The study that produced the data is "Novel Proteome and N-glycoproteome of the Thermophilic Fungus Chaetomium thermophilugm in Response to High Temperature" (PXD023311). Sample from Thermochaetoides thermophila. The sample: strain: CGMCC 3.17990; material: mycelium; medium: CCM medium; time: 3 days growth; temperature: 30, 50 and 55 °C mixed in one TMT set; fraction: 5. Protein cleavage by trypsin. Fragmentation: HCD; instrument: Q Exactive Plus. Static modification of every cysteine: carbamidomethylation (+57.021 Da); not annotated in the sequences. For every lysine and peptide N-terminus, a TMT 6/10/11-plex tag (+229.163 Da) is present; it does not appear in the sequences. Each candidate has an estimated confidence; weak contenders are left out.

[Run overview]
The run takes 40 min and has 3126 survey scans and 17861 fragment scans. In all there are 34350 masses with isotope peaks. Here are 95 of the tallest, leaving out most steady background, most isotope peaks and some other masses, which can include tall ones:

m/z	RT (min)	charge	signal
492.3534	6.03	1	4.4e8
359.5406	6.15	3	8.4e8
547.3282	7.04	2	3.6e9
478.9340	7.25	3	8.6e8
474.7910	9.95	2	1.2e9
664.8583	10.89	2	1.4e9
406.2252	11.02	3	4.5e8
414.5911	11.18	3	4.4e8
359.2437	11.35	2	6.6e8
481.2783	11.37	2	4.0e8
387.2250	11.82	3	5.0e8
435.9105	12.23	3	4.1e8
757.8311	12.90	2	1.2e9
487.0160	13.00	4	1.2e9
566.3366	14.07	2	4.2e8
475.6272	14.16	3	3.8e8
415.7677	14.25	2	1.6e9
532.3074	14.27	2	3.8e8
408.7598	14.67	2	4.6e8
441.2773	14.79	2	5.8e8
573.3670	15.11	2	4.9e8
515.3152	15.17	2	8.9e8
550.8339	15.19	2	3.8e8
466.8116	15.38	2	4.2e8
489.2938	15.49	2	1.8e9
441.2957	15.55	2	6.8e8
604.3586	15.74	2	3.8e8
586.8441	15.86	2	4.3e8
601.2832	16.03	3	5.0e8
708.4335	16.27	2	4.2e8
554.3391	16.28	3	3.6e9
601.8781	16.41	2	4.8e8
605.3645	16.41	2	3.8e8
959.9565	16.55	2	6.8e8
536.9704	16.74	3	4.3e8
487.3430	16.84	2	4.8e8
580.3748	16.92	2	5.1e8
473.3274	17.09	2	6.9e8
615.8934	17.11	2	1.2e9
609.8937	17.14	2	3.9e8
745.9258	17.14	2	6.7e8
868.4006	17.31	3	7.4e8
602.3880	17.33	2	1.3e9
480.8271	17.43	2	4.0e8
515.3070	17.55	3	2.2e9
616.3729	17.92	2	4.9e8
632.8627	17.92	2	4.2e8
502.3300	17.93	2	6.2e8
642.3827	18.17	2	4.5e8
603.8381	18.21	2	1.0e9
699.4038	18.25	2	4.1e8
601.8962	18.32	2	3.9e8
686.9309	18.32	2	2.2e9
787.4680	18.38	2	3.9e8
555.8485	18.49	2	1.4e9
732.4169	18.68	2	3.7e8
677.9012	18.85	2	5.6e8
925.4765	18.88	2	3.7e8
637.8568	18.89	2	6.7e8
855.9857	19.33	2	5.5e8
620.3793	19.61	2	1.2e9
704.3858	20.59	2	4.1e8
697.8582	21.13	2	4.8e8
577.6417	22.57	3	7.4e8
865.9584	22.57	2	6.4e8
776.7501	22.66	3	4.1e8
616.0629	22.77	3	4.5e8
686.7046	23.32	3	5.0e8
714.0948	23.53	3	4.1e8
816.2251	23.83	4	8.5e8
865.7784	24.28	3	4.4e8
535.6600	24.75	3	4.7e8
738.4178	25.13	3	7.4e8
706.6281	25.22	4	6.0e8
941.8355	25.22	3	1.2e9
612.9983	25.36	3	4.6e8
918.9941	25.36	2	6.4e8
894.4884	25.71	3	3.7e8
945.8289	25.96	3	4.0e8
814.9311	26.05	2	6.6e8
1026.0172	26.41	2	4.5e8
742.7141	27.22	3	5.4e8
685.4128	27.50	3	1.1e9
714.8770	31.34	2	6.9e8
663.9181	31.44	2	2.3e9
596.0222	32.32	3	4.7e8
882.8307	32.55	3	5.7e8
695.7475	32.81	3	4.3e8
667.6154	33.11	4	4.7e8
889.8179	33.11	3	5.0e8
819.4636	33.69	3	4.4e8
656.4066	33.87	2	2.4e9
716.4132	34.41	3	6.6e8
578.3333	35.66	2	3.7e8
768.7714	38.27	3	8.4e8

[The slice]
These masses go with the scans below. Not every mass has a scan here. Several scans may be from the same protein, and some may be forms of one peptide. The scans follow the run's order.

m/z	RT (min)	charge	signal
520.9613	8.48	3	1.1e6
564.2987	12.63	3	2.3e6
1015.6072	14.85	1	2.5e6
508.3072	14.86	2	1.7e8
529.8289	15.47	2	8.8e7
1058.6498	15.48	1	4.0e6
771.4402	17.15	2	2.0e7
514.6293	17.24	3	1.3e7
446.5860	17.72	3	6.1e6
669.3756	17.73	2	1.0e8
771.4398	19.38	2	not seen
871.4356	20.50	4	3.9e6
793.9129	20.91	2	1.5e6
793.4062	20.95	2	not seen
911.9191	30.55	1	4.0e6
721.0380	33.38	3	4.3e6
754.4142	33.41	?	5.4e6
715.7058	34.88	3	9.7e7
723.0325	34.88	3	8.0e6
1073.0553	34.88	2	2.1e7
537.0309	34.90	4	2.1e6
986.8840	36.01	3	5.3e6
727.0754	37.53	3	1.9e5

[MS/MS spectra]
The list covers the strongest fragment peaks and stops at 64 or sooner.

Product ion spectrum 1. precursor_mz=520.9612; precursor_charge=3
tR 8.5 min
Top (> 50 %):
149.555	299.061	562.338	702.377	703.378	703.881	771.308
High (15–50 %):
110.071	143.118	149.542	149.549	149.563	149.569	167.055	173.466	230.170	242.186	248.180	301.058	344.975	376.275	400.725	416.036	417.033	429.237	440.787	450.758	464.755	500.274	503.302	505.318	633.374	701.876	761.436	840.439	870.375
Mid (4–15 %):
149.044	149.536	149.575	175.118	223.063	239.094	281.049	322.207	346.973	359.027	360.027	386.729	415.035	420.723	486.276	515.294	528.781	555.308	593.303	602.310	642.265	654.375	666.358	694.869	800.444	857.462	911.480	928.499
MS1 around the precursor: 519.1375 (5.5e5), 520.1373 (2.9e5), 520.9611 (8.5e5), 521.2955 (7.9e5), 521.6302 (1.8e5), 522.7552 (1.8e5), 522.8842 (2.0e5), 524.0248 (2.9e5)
Ion assignments:
  376.275 y1
  505.318 y2
  562.338 y3
  633.374 y4
  761.436 y6
  800.444 b5
  400.725 b5^2+
  857.462 b6
  429.237 b6^2+
  928.499 b7
  464.755 b7^2+
  500.274 b8^2+
  528.781 b9^2+
  593.303 b10^2+
  555.308 b3-17
  654.375 b4-17
  840.439 b6-17
  420.723 b6-17^2+
  911.480 b7-17
  230.170 tag ion
Peptide: REGVEGAAGEK
Certainty: confident, 99%
Other contenders: none

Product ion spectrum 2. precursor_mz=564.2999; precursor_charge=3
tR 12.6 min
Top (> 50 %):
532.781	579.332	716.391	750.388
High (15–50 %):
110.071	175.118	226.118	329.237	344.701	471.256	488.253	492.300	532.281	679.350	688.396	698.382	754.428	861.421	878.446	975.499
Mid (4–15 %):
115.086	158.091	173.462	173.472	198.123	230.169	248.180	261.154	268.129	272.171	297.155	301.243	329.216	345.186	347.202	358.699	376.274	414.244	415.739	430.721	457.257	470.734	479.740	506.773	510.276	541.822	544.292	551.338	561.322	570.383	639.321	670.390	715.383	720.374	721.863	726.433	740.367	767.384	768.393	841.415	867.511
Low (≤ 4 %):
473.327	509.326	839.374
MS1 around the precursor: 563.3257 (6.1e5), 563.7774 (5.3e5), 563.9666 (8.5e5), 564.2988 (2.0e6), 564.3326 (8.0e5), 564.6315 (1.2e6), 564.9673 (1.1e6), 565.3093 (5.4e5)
Ion assignments:
  175.118 y1
  347.202 y3
  532.281 y5
  679.350 y6
  750.388 y7
  878.446 y8
  975.499 y9
  488.253 y9^2+
  329.237 b1
  492.300 b2
  579.332 b3
  716.391 b4
  358.699 b4^2+
  471.256 b6^2+
  506.773 b7^2+
  158.091 y1-17
  861.421 y8-17
  430.721 y8-18^2+
  479.740 y9-17^2+
  561.322 b3-18
  698.382 b4-18
  301.243 a1
  551.338 a3
  688.396 a4
  198.123 PQ-28 internal
  226.118 PQ internal
  297.155 PQA internal
  110.071 imm H
  230.169 tag ion
Peptide: VYSHPQAFGQTAR
Certainty: confident, 99%
Other contenders: none

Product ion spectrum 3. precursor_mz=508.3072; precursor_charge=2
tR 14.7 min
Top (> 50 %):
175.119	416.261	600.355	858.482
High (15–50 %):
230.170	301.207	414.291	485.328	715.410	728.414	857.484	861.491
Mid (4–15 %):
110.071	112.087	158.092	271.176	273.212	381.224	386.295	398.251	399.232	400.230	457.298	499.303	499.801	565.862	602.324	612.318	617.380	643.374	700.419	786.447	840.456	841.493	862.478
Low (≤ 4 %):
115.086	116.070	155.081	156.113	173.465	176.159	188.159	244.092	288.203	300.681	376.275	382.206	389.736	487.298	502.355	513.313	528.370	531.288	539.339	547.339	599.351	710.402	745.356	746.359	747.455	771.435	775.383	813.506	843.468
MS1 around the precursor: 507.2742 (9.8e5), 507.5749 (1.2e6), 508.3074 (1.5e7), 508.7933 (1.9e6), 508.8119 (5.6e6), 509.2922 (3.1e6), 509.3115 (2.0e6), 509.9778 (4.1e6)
Ion assignments:
  175.119 y1
  288.203 y2
  416.261 y3
  531.288 y4
  602.324 y5
  715.410 y6
  301.207 b1
  414.291 b2
  485.328 b3
  600.355 b4
  728.414 b5
  841.493 b6
  158.092 y1-17
  271.176 y2-17
  398.251 y3-18
  399.232 y3-17
  710.402 b5-18
  273.212 a1
  386.295 a2
  700.419 a5
  813.506 a6
  499.303 prec-18^2+
  244.092 DQ internal
  112.087 imm R-17
  230.170 tag ion
  499.801 prec-18^2+ iso1
Peptide: AIADQLR
Certainty: confident, 99%
Other contenders: none

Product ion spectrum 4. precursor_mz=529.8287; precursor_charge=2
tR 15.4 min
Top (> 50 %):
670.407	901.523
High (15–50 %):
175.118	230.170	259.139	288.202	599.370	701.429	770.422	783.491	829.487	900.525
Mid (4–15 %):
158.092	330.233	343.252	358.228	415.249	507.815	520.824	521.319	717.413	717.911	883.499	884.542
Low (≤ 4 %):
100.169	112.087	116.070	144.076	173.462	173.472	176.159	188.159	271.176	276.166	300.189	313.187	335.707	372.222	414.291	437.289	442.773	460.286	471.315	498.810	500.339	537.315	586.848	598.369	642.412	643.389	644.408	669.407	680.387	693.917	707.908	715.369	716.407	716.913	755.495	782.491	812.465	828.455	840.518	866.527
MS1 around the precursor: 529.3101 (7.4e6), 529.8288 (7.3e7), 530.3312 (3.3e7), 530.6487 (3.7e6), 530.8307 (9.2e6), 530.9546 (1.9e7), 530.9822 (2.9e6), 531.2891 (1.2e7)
Ion assignments:
  175.118 y1
  276.166 y2
  460.286 y4
  644.408 y6
  701.429 y7
  358.228 b1
  415.249 b2
  599.370 b4
  670.407 b5
  783.491 b6
  884.542 b7
  158.092 y1-17
  259.139 y2-17
  372.222 y3-17
  866.527 b7-18
  330.233 a1
  500.339 a3
  642.412 a5
  755.495 a6
  520.824 prec-18^2+
  521.319 prec-17^2+
  313.187 GLAA internal
  112.087 imm R-17
  230.170 tag ion
Peptide: QGLAAITR
Certainty: confident, 98%
Other contenders: none

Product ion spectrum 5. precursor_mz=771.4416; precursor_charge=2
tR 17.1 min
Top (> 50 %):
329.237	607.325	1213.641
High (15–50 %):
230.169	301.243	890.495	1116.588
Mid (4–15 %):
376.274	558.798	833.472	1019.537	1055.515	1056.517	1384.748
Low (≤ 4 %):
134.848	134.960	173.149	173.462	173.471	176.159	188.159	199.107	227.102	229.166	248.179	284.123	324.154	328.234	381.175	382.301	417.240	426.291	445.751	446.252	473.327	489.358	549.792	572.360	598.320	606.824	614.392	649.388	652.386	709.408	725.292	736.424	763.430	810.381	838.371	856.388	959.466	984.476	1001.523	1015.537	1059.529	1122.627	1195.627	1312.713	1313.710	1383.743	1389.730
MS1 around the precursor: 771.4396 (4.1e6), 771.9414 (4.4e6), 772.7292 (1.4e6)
Ion assignments:
  376.274 y1
  489.358 y2
  649.388 y3
  736.424 y4
  833.472 y5
  417.240 y5^2+
  890.495 y6
  445.751 y6^2+
  1019.537 y7
  1116.588 y8
  558.798 y8^2+
  1213.641 y9
  607.325 y9^2+
  329.237 b1
  426.291 b2
  652.386 b4
  709.408 b5
  1001.523 y7-18
  549.792 y8-18^2+
  1195.627 y9-18
  598.320 y9-18^2+
  301.243 a1
  199.107 PE-28 internal
  227.102 PE internal
  284.123 PEG internal
  324.154 PPE internal
  381.175 PPEG internal
  230.169 tag ion
Peptide: VPPEGPSCLK
Certainty: confident, 99%
Other contenders: none

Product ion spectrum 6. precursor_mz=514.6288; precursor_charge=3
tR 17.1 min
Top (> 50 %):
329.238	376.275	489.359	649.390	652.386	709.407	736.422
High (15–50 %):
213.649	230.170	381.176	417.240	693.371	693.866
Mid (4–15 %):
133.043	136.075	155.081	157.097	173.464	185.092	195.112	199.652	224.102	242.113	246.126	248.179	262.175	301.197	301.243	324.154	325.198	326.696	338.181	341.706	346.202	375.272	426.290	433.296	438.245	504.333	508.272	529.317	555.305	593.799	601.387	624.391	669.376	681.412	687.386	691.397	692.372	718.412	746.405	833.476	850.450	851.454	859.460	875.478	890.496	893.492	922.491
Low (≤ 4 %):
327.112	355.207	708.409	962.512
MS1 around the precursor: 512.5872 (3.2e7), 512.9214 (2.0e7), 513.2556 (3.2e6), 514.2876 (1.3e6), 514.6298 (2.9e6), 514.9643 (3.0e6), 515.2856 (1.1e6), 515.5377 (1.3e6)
The same neutral mass as scan 5, in a different charge state and at about the same time. Recurring here: that scan's b5, y1, y2, y3, y4, y5, y5^2+ and y6.
Ion assignments:
  376.275 y1
  489.359 y2
  649.390 y3
  325.198 y3^2+
  736.422 y4
  833.476 y5
  417.240 y5^2+
  890.496 y6
  329.238 b1
  426.290 b2
  652.386 b4
  709.407 b5
  893.492 b7
  718.412 y4-18
  691.397 b5-18
  875.478 b7-18
  301.243 a1
  624.391 a4
  681.412 a5
  155.081 GP internal
  157.097 PS-28 internal
  185.092 PS internal
  195.112 PP internal
  224.102 GPS-18 internal
  242.113 GPS internal
  324.154 PPE internal
  381.176 PPEG internal
  133.043 imm C(cam)
  230.170 tag ion
Peptide: VPPEGPSCLK
Certainty: confident, 99%
Other contenders: none

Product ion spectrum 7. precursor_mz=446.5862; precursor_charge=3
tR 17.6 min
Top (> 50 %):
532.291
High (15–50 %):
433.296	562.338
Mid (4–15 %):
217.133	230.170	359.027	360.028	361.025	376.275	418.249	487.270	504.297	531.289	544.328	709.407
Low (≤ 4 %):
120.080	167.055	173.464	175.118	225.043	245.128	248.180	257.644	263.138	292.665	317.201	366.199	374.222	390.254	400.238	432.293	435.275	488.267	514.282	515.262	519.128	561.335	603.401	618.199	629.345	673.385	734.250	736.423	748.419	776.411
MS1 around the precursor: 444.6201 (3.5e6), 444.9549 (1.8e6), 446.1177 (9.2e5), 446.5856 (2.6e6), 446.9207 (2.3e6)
Ion assignments:
  376.275 y1
  433.296 y2
  562.338 y3
  709.407 y4
  317.201 b1
  418.249 b2
  532.291 b3
  629.345 b4
  776.411 b5
  544.328 y3-18
  400.238 b2-18
  514.282 b3-18
  515.262 b3-17
  390.254 a2
  504.297 a3
  748.419 a5
  217.133 PF-28 internal
  245.128 PF internal
  120.080 imm F
  230.170 tag ion
Peptide: STNPFEGK
Certainty: confident, 99%
Other contenders: none

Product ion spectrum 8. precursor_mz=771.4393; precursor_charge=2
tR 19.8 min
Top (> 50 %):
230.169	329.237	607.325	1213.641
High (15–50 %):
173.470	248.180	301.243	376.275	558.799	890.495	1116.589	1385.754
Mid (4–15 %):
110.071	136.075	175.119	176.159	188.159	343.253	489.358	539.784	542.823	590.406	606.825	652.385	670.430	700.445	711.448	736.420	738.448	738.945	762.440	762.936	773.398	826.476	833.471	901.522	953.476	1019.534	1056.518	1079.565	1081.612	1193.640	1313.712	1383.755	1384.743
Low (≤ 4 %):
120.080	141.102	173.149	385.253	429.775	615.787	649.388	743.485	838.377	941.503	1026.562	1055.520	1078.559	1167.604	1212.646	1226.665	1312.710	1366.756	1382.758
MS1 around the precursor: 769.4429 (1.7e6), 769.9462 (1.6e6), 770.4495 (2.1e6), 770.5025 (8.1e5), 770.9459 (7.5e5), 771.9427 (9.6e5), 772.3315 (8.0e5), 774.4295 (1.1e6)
Same neutral mass as scan 6, in a different charge state, but 3 min later. Shared peaks include that scan's b1, b4, y1, y2, y3, y4, y5 and y6.
Ion assignments:
  376.275 y1
  489.358 y2
  649.388 y3
  736.420 y4
  833.471 y5
  890.495 y6
  1019.534 y7
  1116.589 y8
  558.799 y8^2+
  1213.641 y9
  607.325 y9^2+
  329.237 b1
  652.385 b4
  301.243 a1
  762.440 prec-18^2+
  230.169 tag ion
  762.936 prec-18^2+ iso1
Peptide: VPPEGPSCLK
Certainty: confident, 99%
Other contenders: none

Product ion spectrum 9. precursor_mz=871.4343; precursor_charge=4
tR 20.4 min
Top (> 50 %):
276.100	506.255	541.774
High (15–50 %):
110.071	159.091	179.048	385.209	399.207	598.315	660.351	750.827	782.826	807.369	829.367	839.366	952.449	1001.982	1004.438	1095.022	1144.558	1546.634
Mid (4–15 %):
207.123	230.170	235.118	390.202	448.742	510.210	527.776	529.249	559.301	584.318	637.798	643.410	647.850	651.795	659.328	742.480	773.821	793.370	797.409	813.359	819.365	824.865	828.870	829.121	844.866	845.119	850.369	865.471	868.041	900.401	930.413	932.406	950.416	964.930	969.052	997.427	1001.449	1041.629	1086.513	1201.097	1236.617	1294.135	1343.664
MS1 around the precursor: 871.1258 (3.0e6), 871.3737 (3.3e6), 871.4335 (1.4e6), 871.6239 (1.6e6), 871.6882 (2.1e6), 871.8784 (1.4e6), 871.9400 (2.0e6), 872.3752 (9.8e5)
Ion assignments:
  659.328 y7
  819.365 y8
  1004.438 y10
  1546.634 y16
  773.821 y16^2+
  952.449 y17^2+
  1001.982 y18^2+
  1095.022 y19^2+
  1144.558 y20^2+
  1201.097 y21^2+
  1236.617 y22^2+
  1294.135 y23^2+
  1343.664 y24^2+
  559.301 b3
  660.351 b4
  797.409 b5
  399.207 b5^2+
  448.742 b6^2+
  506.255 b7^2+
  541.774 b8^2+
  598.315 b9^2+
  647.850 b10^2+
  969.052 b13^2+
  1086.513 y19-17^2+
  390.202 b5-18^2+
  643.410 WVK internal
  742.480 VWVK internal
  110.071 imm H
  159.091 imm W
  230.170 tag ion
Peptide: TNNTHVDAIVWVKPGGESDGQCGMAGAPR
Certainty: confident, 99%
Other contenders: none

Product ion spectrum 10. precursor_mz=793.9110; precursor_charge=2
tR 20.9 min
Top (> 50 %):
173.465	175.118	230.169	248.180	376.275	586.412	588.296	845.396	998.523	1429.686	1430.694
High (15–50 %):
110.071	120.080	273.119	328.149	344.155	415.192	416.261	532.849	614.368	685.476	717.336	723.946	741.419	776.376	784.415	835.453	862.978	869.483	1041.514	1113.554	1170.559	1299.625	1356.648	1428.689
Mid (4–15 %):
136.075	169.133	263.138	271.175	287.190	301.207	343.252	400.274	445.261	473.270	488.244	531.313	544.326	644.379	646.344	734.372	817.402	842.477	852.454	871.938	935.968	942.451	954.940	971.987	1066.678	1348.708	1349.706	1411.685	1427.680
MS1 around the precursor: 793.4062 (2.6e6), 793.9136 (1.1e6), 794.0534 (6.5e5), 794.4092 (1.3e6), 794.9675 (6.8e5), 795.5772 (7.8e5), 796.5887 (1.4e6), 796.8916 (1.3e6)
Ion assignments:
  175.118 y1
  416.261 y3
  644.379 y5
  741.419 y6
  869.483 y7
  998.523 y8
  1113.554 y9
  1299.625 y10
  287.190 b1
  473.270 b2
  588.296 b3
  717.336 b4
  845.396 b5
  942.451 b6
  1041.514 b7
  1170.559 b8
  1411.685 b10
  271.175 y2-17
  852.454 y7-17
  817.402 a5
  784.415 prec-18^2+
  230.169 tag ion
Peptide: GWDEQPVEQLR selected as M+1
Certainty: confident, 99%
Other contenders: none

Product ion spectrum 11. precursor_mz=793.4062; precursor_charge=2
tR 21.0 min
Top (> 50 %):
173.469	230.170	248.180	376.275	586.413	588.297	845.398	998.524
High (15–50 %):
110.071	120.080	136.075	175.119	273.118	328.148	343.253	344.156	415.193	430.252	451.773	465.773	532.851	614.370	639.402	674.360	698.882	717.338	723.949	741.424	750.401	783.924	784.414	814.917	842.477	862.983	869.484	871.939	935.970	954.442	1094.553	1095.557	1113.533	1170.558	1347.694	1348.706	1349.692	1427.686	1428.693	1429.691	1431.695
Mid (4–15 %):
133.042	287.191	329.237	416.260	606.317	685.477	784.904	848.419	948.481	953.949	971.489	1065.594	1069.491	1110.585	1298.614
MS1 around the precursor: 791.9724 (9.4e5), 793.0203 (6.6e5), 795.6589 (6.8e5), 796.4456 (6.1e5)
Ion assignments:
  175.119 y1
  416.260 y3
  741.424 y6
  869.484 y7
  998.524 y8
  287.191 b1
  588.297 b3
  717.338 b4
  845.398 b5
  1170.558 b8
  1298.614 b9
  784.904 prec-17^2+
  230.170 tag ion
Peptide: GWDEQPVEQLR
Certainty: probable, 90%
Other contenders: none

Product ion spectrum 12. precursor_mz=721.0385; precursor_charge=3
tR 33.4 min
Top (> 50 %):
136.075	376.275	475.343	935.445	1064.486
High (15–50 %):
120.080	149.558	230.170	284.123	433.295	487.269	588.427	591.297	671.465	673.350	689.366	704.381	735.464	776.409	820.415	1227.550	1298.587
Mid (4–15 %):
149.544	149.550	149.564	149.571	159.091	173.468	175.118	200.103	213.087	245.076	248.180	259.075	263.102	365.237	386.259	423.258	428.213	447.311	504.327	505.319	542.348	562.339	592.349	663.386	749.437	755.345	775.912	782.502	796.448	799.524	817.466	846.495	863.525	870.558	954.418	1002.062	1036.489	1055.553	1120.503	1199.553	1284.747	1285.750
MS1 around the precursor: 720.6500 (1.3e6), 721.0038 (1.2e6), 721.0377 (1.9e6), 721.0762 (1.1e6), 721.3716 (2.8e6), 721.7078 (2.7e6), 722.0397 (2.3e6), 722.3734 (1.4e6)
Ion assignments:
  376.275 y1
  475.343 y2
  588.427 y3
  735.464 y4
  863.525 y5
  487.269 b3
  673.350 b4
  820.415 b5
  935.445 b6
  1064.486 b7
  1227.550 b8
  1298.587 b9
  671.465 y4-64
  799.524 y5-64
  846.495 y5-17
  870.558 y6-64
  1036.489 a7
  1199.553 a8
  200.103 AQ internal
  245.076 DE internal
  263.102 FD internal
  120.080 imm F
  136.075 imm Y
  159.091 imm W
  230.170 tag ion
Peptide: AGEWFDEYAQM(+15.99)LVK
Certainty: confident, 99%
Other contenders: none

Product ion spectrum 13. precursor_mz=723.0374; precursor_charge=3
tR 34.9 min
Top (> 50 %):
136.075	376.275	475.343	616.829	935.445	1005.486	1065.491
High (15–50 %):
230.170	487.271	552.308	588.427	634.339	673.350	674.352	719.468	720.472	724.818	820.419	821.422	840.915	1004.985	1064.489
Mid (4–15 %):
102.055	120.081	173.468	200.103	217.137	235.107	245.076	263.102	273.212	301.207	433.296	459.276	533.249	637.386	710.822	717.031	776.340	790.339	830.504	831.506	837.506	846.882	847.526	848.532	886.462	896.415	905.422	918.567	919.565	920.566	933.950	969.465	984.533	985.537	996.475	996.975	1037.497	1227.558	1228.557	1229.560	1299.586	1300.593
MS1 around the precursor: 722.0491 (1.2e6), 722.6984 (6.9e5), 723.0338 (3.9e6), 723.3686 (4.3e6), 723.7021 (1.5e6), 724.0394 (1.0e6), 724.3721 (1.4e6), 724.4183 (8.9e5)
Ion assignments: none
Peptide: unidentified

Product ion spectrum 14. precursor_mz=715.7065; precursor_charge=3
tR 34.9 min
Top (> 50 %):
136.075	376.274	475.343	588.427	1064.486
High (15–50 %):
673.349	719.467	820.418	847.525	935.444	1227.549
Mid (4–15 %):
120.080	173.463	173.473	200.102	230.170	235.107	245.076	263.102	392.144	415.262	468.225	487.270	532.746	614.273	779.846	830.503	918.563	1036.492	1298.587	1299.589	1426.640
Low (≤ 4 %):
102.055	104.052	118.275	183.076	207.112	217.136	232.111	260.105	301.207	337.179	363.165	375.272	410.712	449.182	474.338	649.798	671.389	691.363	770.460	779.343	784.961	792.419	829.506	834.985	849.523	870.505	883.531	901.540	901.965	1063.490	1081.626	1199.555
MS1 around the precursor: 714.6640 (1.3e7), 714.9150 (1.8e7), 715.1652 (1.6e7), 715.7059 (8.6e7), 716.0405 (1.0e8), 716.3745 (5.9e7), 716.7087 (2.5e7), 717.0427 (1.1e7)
Relative to scan 12, this peptide measures about 16.00 Da lighter. The peaks in common include that scan's b5, b6, b7, b8, b9, y1, y2 and y3. Moved by the same mass: scan 12's y4 to 719.467, y5 to 847.525.
Ion assignments:
  376.274 y1
  475.343 y2
  588.427 y3
  719.467 y4
  847.525 y5
  918.563 y6
  1081.626 y7
  301.207 b1
  487.270 b3
  673.349 b4
  820.418 b5
  935.444 b6
  1064.486 b7
  1227.549 b8
  1298.587 b9
  1426.640 b10
  830.503 y5-17
  901.540 y6-17
  792.419 a5
  1036.492 a7
  1199.555 a8
  200.102 AQ internal
  207.112 YA-28 internal
  232.111 QM-28 internal
  235.107 YA internal
  245.076 DE internal
  260.105 QM internal
  263.102 FD internal
  363.165 YAQ internal
  392.144 FDE internal
  449.182 WFD internal
  102.055 imm E
  104.052 imm M
  120.080 imm F
  136.075 imm Y
  230.170 tag ion
  1299.589 b9 iso1
Peptide: AGEWFDEYAQMLVK
Certainty: confident, 99%
Other contenders: none

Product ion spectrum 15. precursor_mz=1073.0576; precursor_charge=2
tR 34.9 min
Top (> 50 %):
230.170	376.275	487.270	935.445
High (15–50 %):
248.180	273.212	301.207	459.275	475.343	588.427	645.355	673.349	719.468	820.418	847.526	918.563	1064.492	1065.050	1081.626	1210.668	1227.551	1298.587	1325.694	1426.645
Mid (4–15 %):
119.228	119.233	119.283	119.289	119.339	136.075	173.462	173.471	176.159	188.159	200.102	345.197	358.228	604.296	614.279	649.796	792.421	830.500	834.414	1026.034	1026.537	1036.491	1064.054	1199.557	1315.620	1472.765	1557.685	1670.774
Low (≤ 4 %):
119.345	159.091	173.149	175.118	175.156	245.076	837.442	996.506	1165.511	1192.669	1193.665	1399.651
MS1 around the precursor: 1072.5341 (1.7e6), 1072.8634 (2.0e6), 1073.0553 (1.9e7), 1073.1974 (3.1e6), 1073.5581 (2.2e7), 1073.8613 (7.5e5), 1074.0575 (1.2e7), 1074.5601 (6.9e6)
Same neutral mass as scan 14, in a different charge state and at about the same time. Shared peaks include scan 14's b10, y1, y2, y3, y4, y5, y6 and y7.
Ion assignments:
  376.275 y1
  475.343 y2
  588.427 y3
  719.468 y4
  847.526 y5
  918.563 y6
  1081.626 y7
  1210.668 y8
  1325.694 y9
  1472.765 y10
  301.207 b1
  358.228 b2
  487.270 b3
  673.349 b4
  820.418 b5
  935.445 b6
  1064.492 b7
  1227.551 b8
  1298.587 b9
  1426.645 b10
  1557.685 b11
  1670.774 b12
  830.500 y5-17
  273.212 a1
  459.275 a3
  645.355 a4
  792.421 a5
  1036.491 a7
  1199.557 a8
  1064.054 prec-18^2+
  200.102 AQ internal
  245.076 DE internal
  136.075 imm Y
  159.091 imm W
  230.170 tag ion
Peptide: AGEWFDEYAQMLVK
Certainty: confident, 99%
Other contenders: none

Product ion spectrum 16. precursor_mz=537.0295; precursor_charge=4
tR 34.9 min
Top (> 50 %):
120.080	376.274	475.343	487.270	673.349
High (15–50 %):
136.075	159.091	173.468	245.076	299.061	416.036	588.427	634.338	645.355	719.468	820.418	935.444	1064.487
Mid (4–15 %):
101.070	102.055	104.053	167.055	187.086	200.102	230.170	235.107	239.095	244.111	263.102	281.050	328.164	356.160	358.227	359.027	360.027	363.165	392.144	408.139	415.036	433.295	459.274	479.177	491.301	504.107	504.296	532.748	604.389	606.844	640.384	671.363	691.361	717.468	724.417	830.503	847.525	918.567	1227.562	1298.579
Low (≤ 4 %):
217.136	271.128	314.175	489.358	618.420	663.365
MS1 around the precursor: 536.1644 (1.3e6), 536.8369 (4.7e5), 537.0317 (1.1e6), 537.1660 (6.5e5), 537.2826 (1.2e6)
Same neutral mass as scan 14, at another charge and at about the same time. Shared peaks include that scan's b7, b9, y1, y2, y3, y4, y5 and y6.
Ion assignments:
  376.274 y1
  475.343 y2
  588.427 y3
  719.468 y4
  847.525 y5
  918.567 y6
  358.227 b2
  487.270 b3
  673.349 b4
  820.418 b5
  935.444 b6
  1064.487 b7
  1298.579 b9
  830.503 y5-17
  459.274 a3
  645.355 a4
  200.102 AQ internal
  235.107 YA internal
  245.076 DE internal
  263.102 FD internal
  363.165 YAQ internal
  392.144 FDE internal
  408.139 DEY internal
  479.177 DEYA internal
  101.070 imm Q
  102.055 imm E
  104.053 imm M
  120.080 imm F
  136.075 imm Y
  159.091 imm W
  230.170 tag ion
Peptide: AGEWFDEYAQMLVK
Certainty: confident, 99%
Other contenders: none

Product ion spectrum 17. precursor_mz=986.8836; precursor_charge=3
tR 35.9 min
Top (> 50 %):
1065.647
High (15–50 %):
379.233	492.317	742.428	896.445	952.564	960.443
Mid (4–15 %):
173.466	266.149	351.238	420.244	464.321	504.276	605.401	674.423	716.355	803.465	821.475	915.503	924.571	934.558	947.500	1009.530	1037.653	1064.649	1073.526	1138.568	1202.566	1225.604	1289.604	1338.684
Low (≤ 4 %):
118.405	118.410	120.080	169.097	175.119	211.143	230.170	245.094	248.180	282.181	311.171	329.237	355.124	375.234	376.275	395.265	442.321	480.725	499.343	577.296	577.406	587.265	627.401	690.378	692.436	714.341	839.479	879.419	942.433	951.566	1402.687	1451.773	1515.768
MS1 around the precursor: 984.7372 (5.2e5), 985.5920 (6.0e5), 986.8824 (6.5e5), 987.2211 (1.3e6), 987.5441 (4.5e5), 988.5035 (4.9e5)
Ion assignments:
  175.119 y1
  375.234 y3
  504.276 y4
  716.355 y6
  960.443 y8
  480.725 y8^2+
  1073.526 y9
  1202.566 y10
  1289.604 y11
  1402.687 y12
  1515.768 y13
  947.500 y17^2+
  329.237 b1
  442.321 b2
  499.343 b3
  627.401 b4
  742.428 b5
  839.479 b6
  952.564 b7
  1065.647 b8
  896.445 y8-64
  942.433 y8-18
  1009.530 y9-64
  1138.568 y10-64
  1225.604 y11-64
  1338.684 y12-64
  1451.773 y13-64
  915.503 y17-64^2+
  821.475 b6-18
  934.558 b7-18
  924.571 a7
  1037.653 a8
  169.097 PA internal
  211.143 PL internal
  245.094 PM(+15.99) internal
  266.149 PPA internal
  282.181 PAL internal
  379.233 IPPA internal
  395.265 PALL internal
  492.317 PPALL internal
  605.401 PPALLI internal
  230.170 tag ion
Peptide: VLGQDPLIPPALLISEIPM(+15.99)PDESLR
Certainty: confident, 99%
Other contenders: none

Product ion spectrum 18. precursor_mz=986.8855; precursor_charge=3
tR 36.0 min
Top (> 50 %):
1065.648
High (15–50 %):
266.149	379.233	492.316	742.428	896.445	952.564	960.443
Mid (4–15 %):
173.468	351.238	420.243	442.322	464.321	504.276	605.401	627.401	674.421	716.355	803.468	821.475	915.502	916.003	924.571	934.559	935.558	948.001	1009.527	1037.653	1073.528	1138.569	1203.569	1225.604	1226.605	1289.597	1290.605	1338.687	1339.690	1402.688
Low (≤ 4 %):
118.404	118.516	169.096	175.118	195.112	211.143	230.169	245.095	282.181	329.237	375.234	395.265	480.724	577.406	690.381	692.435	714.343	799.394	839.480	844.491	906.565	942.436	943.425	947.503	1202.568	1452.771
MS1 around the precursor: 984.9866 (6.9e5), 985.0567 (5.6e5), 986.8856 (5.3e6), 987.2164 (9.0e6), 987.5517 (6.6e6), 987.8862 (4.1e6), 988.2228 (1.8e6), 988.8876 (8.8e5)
The same precursor as scan 17 and at about the same time. Recurring here: that scan's y6, y8, y8^2+, y9, y10, y11, y12 and y17^2+.
Ion assignments:
  175.118 y1
  375.234 y3
  504.276 y4
  716.355 y6
  960.443 y8
  480.724 y8^2+
  1073.528 y9
  1202.568 y10
  1289.597 y11
  1402.688 y12
  947.503 y17^2+
  329.237 b1
  442.322 b2
  627.401 b4
  742.428 b5
  839.480 b6
  952.564 b7
  1065.648 b8
  799.394 y7-64
  896.445 y8-64
  942.436 y8-18
  1009.527 y9-64
  1138.569 y10-64
  1225.604 y11-64
  1338.687 y12-64
  915.502 y17-64^2+
  821.475 b6-18
  934.559 b7-18
  924.571 a7
  1037.653 a8
  169.096 PA internal
  195.112 PP internal
  211.143 PL internal
  245.095 PM(+15.99) internal
  266.149 PPA internal
  282.181 PAL internal
  379.233 IPPA internal
  395.265 PALL internal
  492.316 PPALL internal
  605.401 PPALLI internal
  230.169 tag ion
  935.558 b7-18 iso1
  1226.605 y11-64 iso1
  1290.605 y11 iso1
  1339.690 y12-64 iso1
Peptide: VLGQDPLIPPALLISEIPM(+15.99)PDESLR
Certainty: confident, 99%
Other contenders: none

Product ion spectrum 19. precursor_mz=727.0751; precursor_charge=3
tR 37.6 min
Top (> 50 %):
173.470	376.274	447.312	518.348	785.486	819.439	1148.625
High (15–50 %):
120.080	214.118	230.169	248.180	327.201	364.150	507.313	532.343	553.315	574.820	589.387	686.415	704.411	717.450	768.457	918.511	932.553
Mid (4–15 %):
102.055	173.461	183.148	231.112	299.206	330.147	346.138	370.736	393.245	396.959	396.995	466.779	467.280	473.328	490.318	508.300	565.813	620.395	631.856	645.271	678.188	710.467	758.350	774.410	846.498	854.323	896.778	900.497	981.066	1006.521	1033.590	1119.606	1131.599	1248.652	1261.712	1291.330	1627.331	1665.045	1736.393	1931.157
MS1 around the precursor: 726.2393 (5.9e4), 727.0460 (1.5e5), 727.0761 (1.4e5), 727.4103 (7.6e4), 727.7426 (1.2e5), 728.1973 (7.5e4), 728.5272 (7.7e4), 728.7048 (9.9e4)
Ion assignments: none
Peptide: not identified

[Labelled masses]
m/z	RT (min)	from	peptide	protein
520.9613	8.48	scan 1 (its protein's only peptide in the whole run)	REGVEGAAGEK	Chromatin assembly factor 1-like protein (G0SD74) (rests on one peptide)
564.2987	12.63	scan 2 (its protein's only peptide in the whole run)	VYSHPQAFGQTAR	prephenate dehydratase (G0S4P4) (rests on one peptide)
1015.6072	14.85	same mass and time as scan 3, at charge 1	AIADQLR	Phospho-2-dehydro-3-deoxyheptonate aldolase (G0S988)
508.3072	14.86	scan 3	AIADQLR	Phospho-2-dehydro-3-deoxyheptonate aldolase (G0S988)
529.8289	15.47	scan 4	QGLAAITR	Phospho-2-dehydro-3-deoxyheptonate aldolase (G0S988)
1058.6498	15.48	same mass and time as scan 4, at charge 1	QGLAAITR	Phospho-2-dehydro-3-deoxyheptonate aldolase (G0S988)
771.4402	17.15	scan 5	VPPEGPSCLK	Phospho-2-dehydro-3-deoxyheptonate aldolase (G0S988)
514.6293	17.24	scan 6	VPPEGPSCLK	Phospho-2-dehydro-3-deoxyheptonate aldolase (G0S988)
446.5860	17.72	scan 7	STNPFEGK	Glucanase (G0SAE6)
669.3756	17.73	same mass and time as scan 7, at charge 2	STNPFEGK	Glucanase (G0SAE6)
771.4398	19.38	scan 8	VPPEGPSCLK	Phospho-2-dehydro-3-deoxyheptonate aldolase (G0S988)
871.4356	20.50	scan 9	TNNTHVDAIVWVKPGGESDGQCGMAGAPR	Glucanase (G0SAE6)
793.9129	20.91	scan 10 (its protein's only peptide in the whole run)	GWDEQPVEQLR selected as M+1	Uncharacterized protein (G0SHU3) (rests on one peptide)
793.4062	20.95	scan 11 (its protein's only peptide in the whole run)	GWDEQPVEQLR	Uncharacterized protein (G0SHU3) (rests on one peptide)
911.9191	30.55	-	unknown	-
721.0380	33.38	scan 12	AGEWFDEYAQM(+15.99)LVK	Glucanase (G0SAE6)
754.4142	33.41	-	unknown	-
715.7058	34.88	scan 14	AGEWFDEYAQMLVK	Glucanase (G0SAE6)
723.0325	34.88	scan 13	unknown	-
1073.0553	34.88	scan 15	AGEWFDEYAQMLVK	Glucanase (G0SAE6)
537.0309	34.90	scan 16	AGEWFDEYAQMLVK	Glucanase (G0SAE6)
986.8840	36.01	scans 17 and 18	VLGQDPLIPPALLISEIPM(+15.99)PDESLR	Phospho-2-dehydro-3-deoxyheptonate aldolase (G0S988)
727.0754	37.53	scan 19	unknown	-

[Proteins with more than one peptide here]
- Scans 3, 4, 5, 6, 8, 17 and 18: 4 peptides of Phospho-2-dehydro-3-deoxyheptonate aldolase (CTHT_0044960, G0S988, Chaetomium thermophilum). These scans cover residues 16-40, 221-228, 291-297 and 319-328 of its 377 residues.
- Scans 7, 9, 12, 14, 15 and 16: 3 peptides of Glucanase (CTHT_0042000, G0SAE6, Chaetomium thermophilum). These scans cover residues 32-39 and 332-374 of its 384 residues.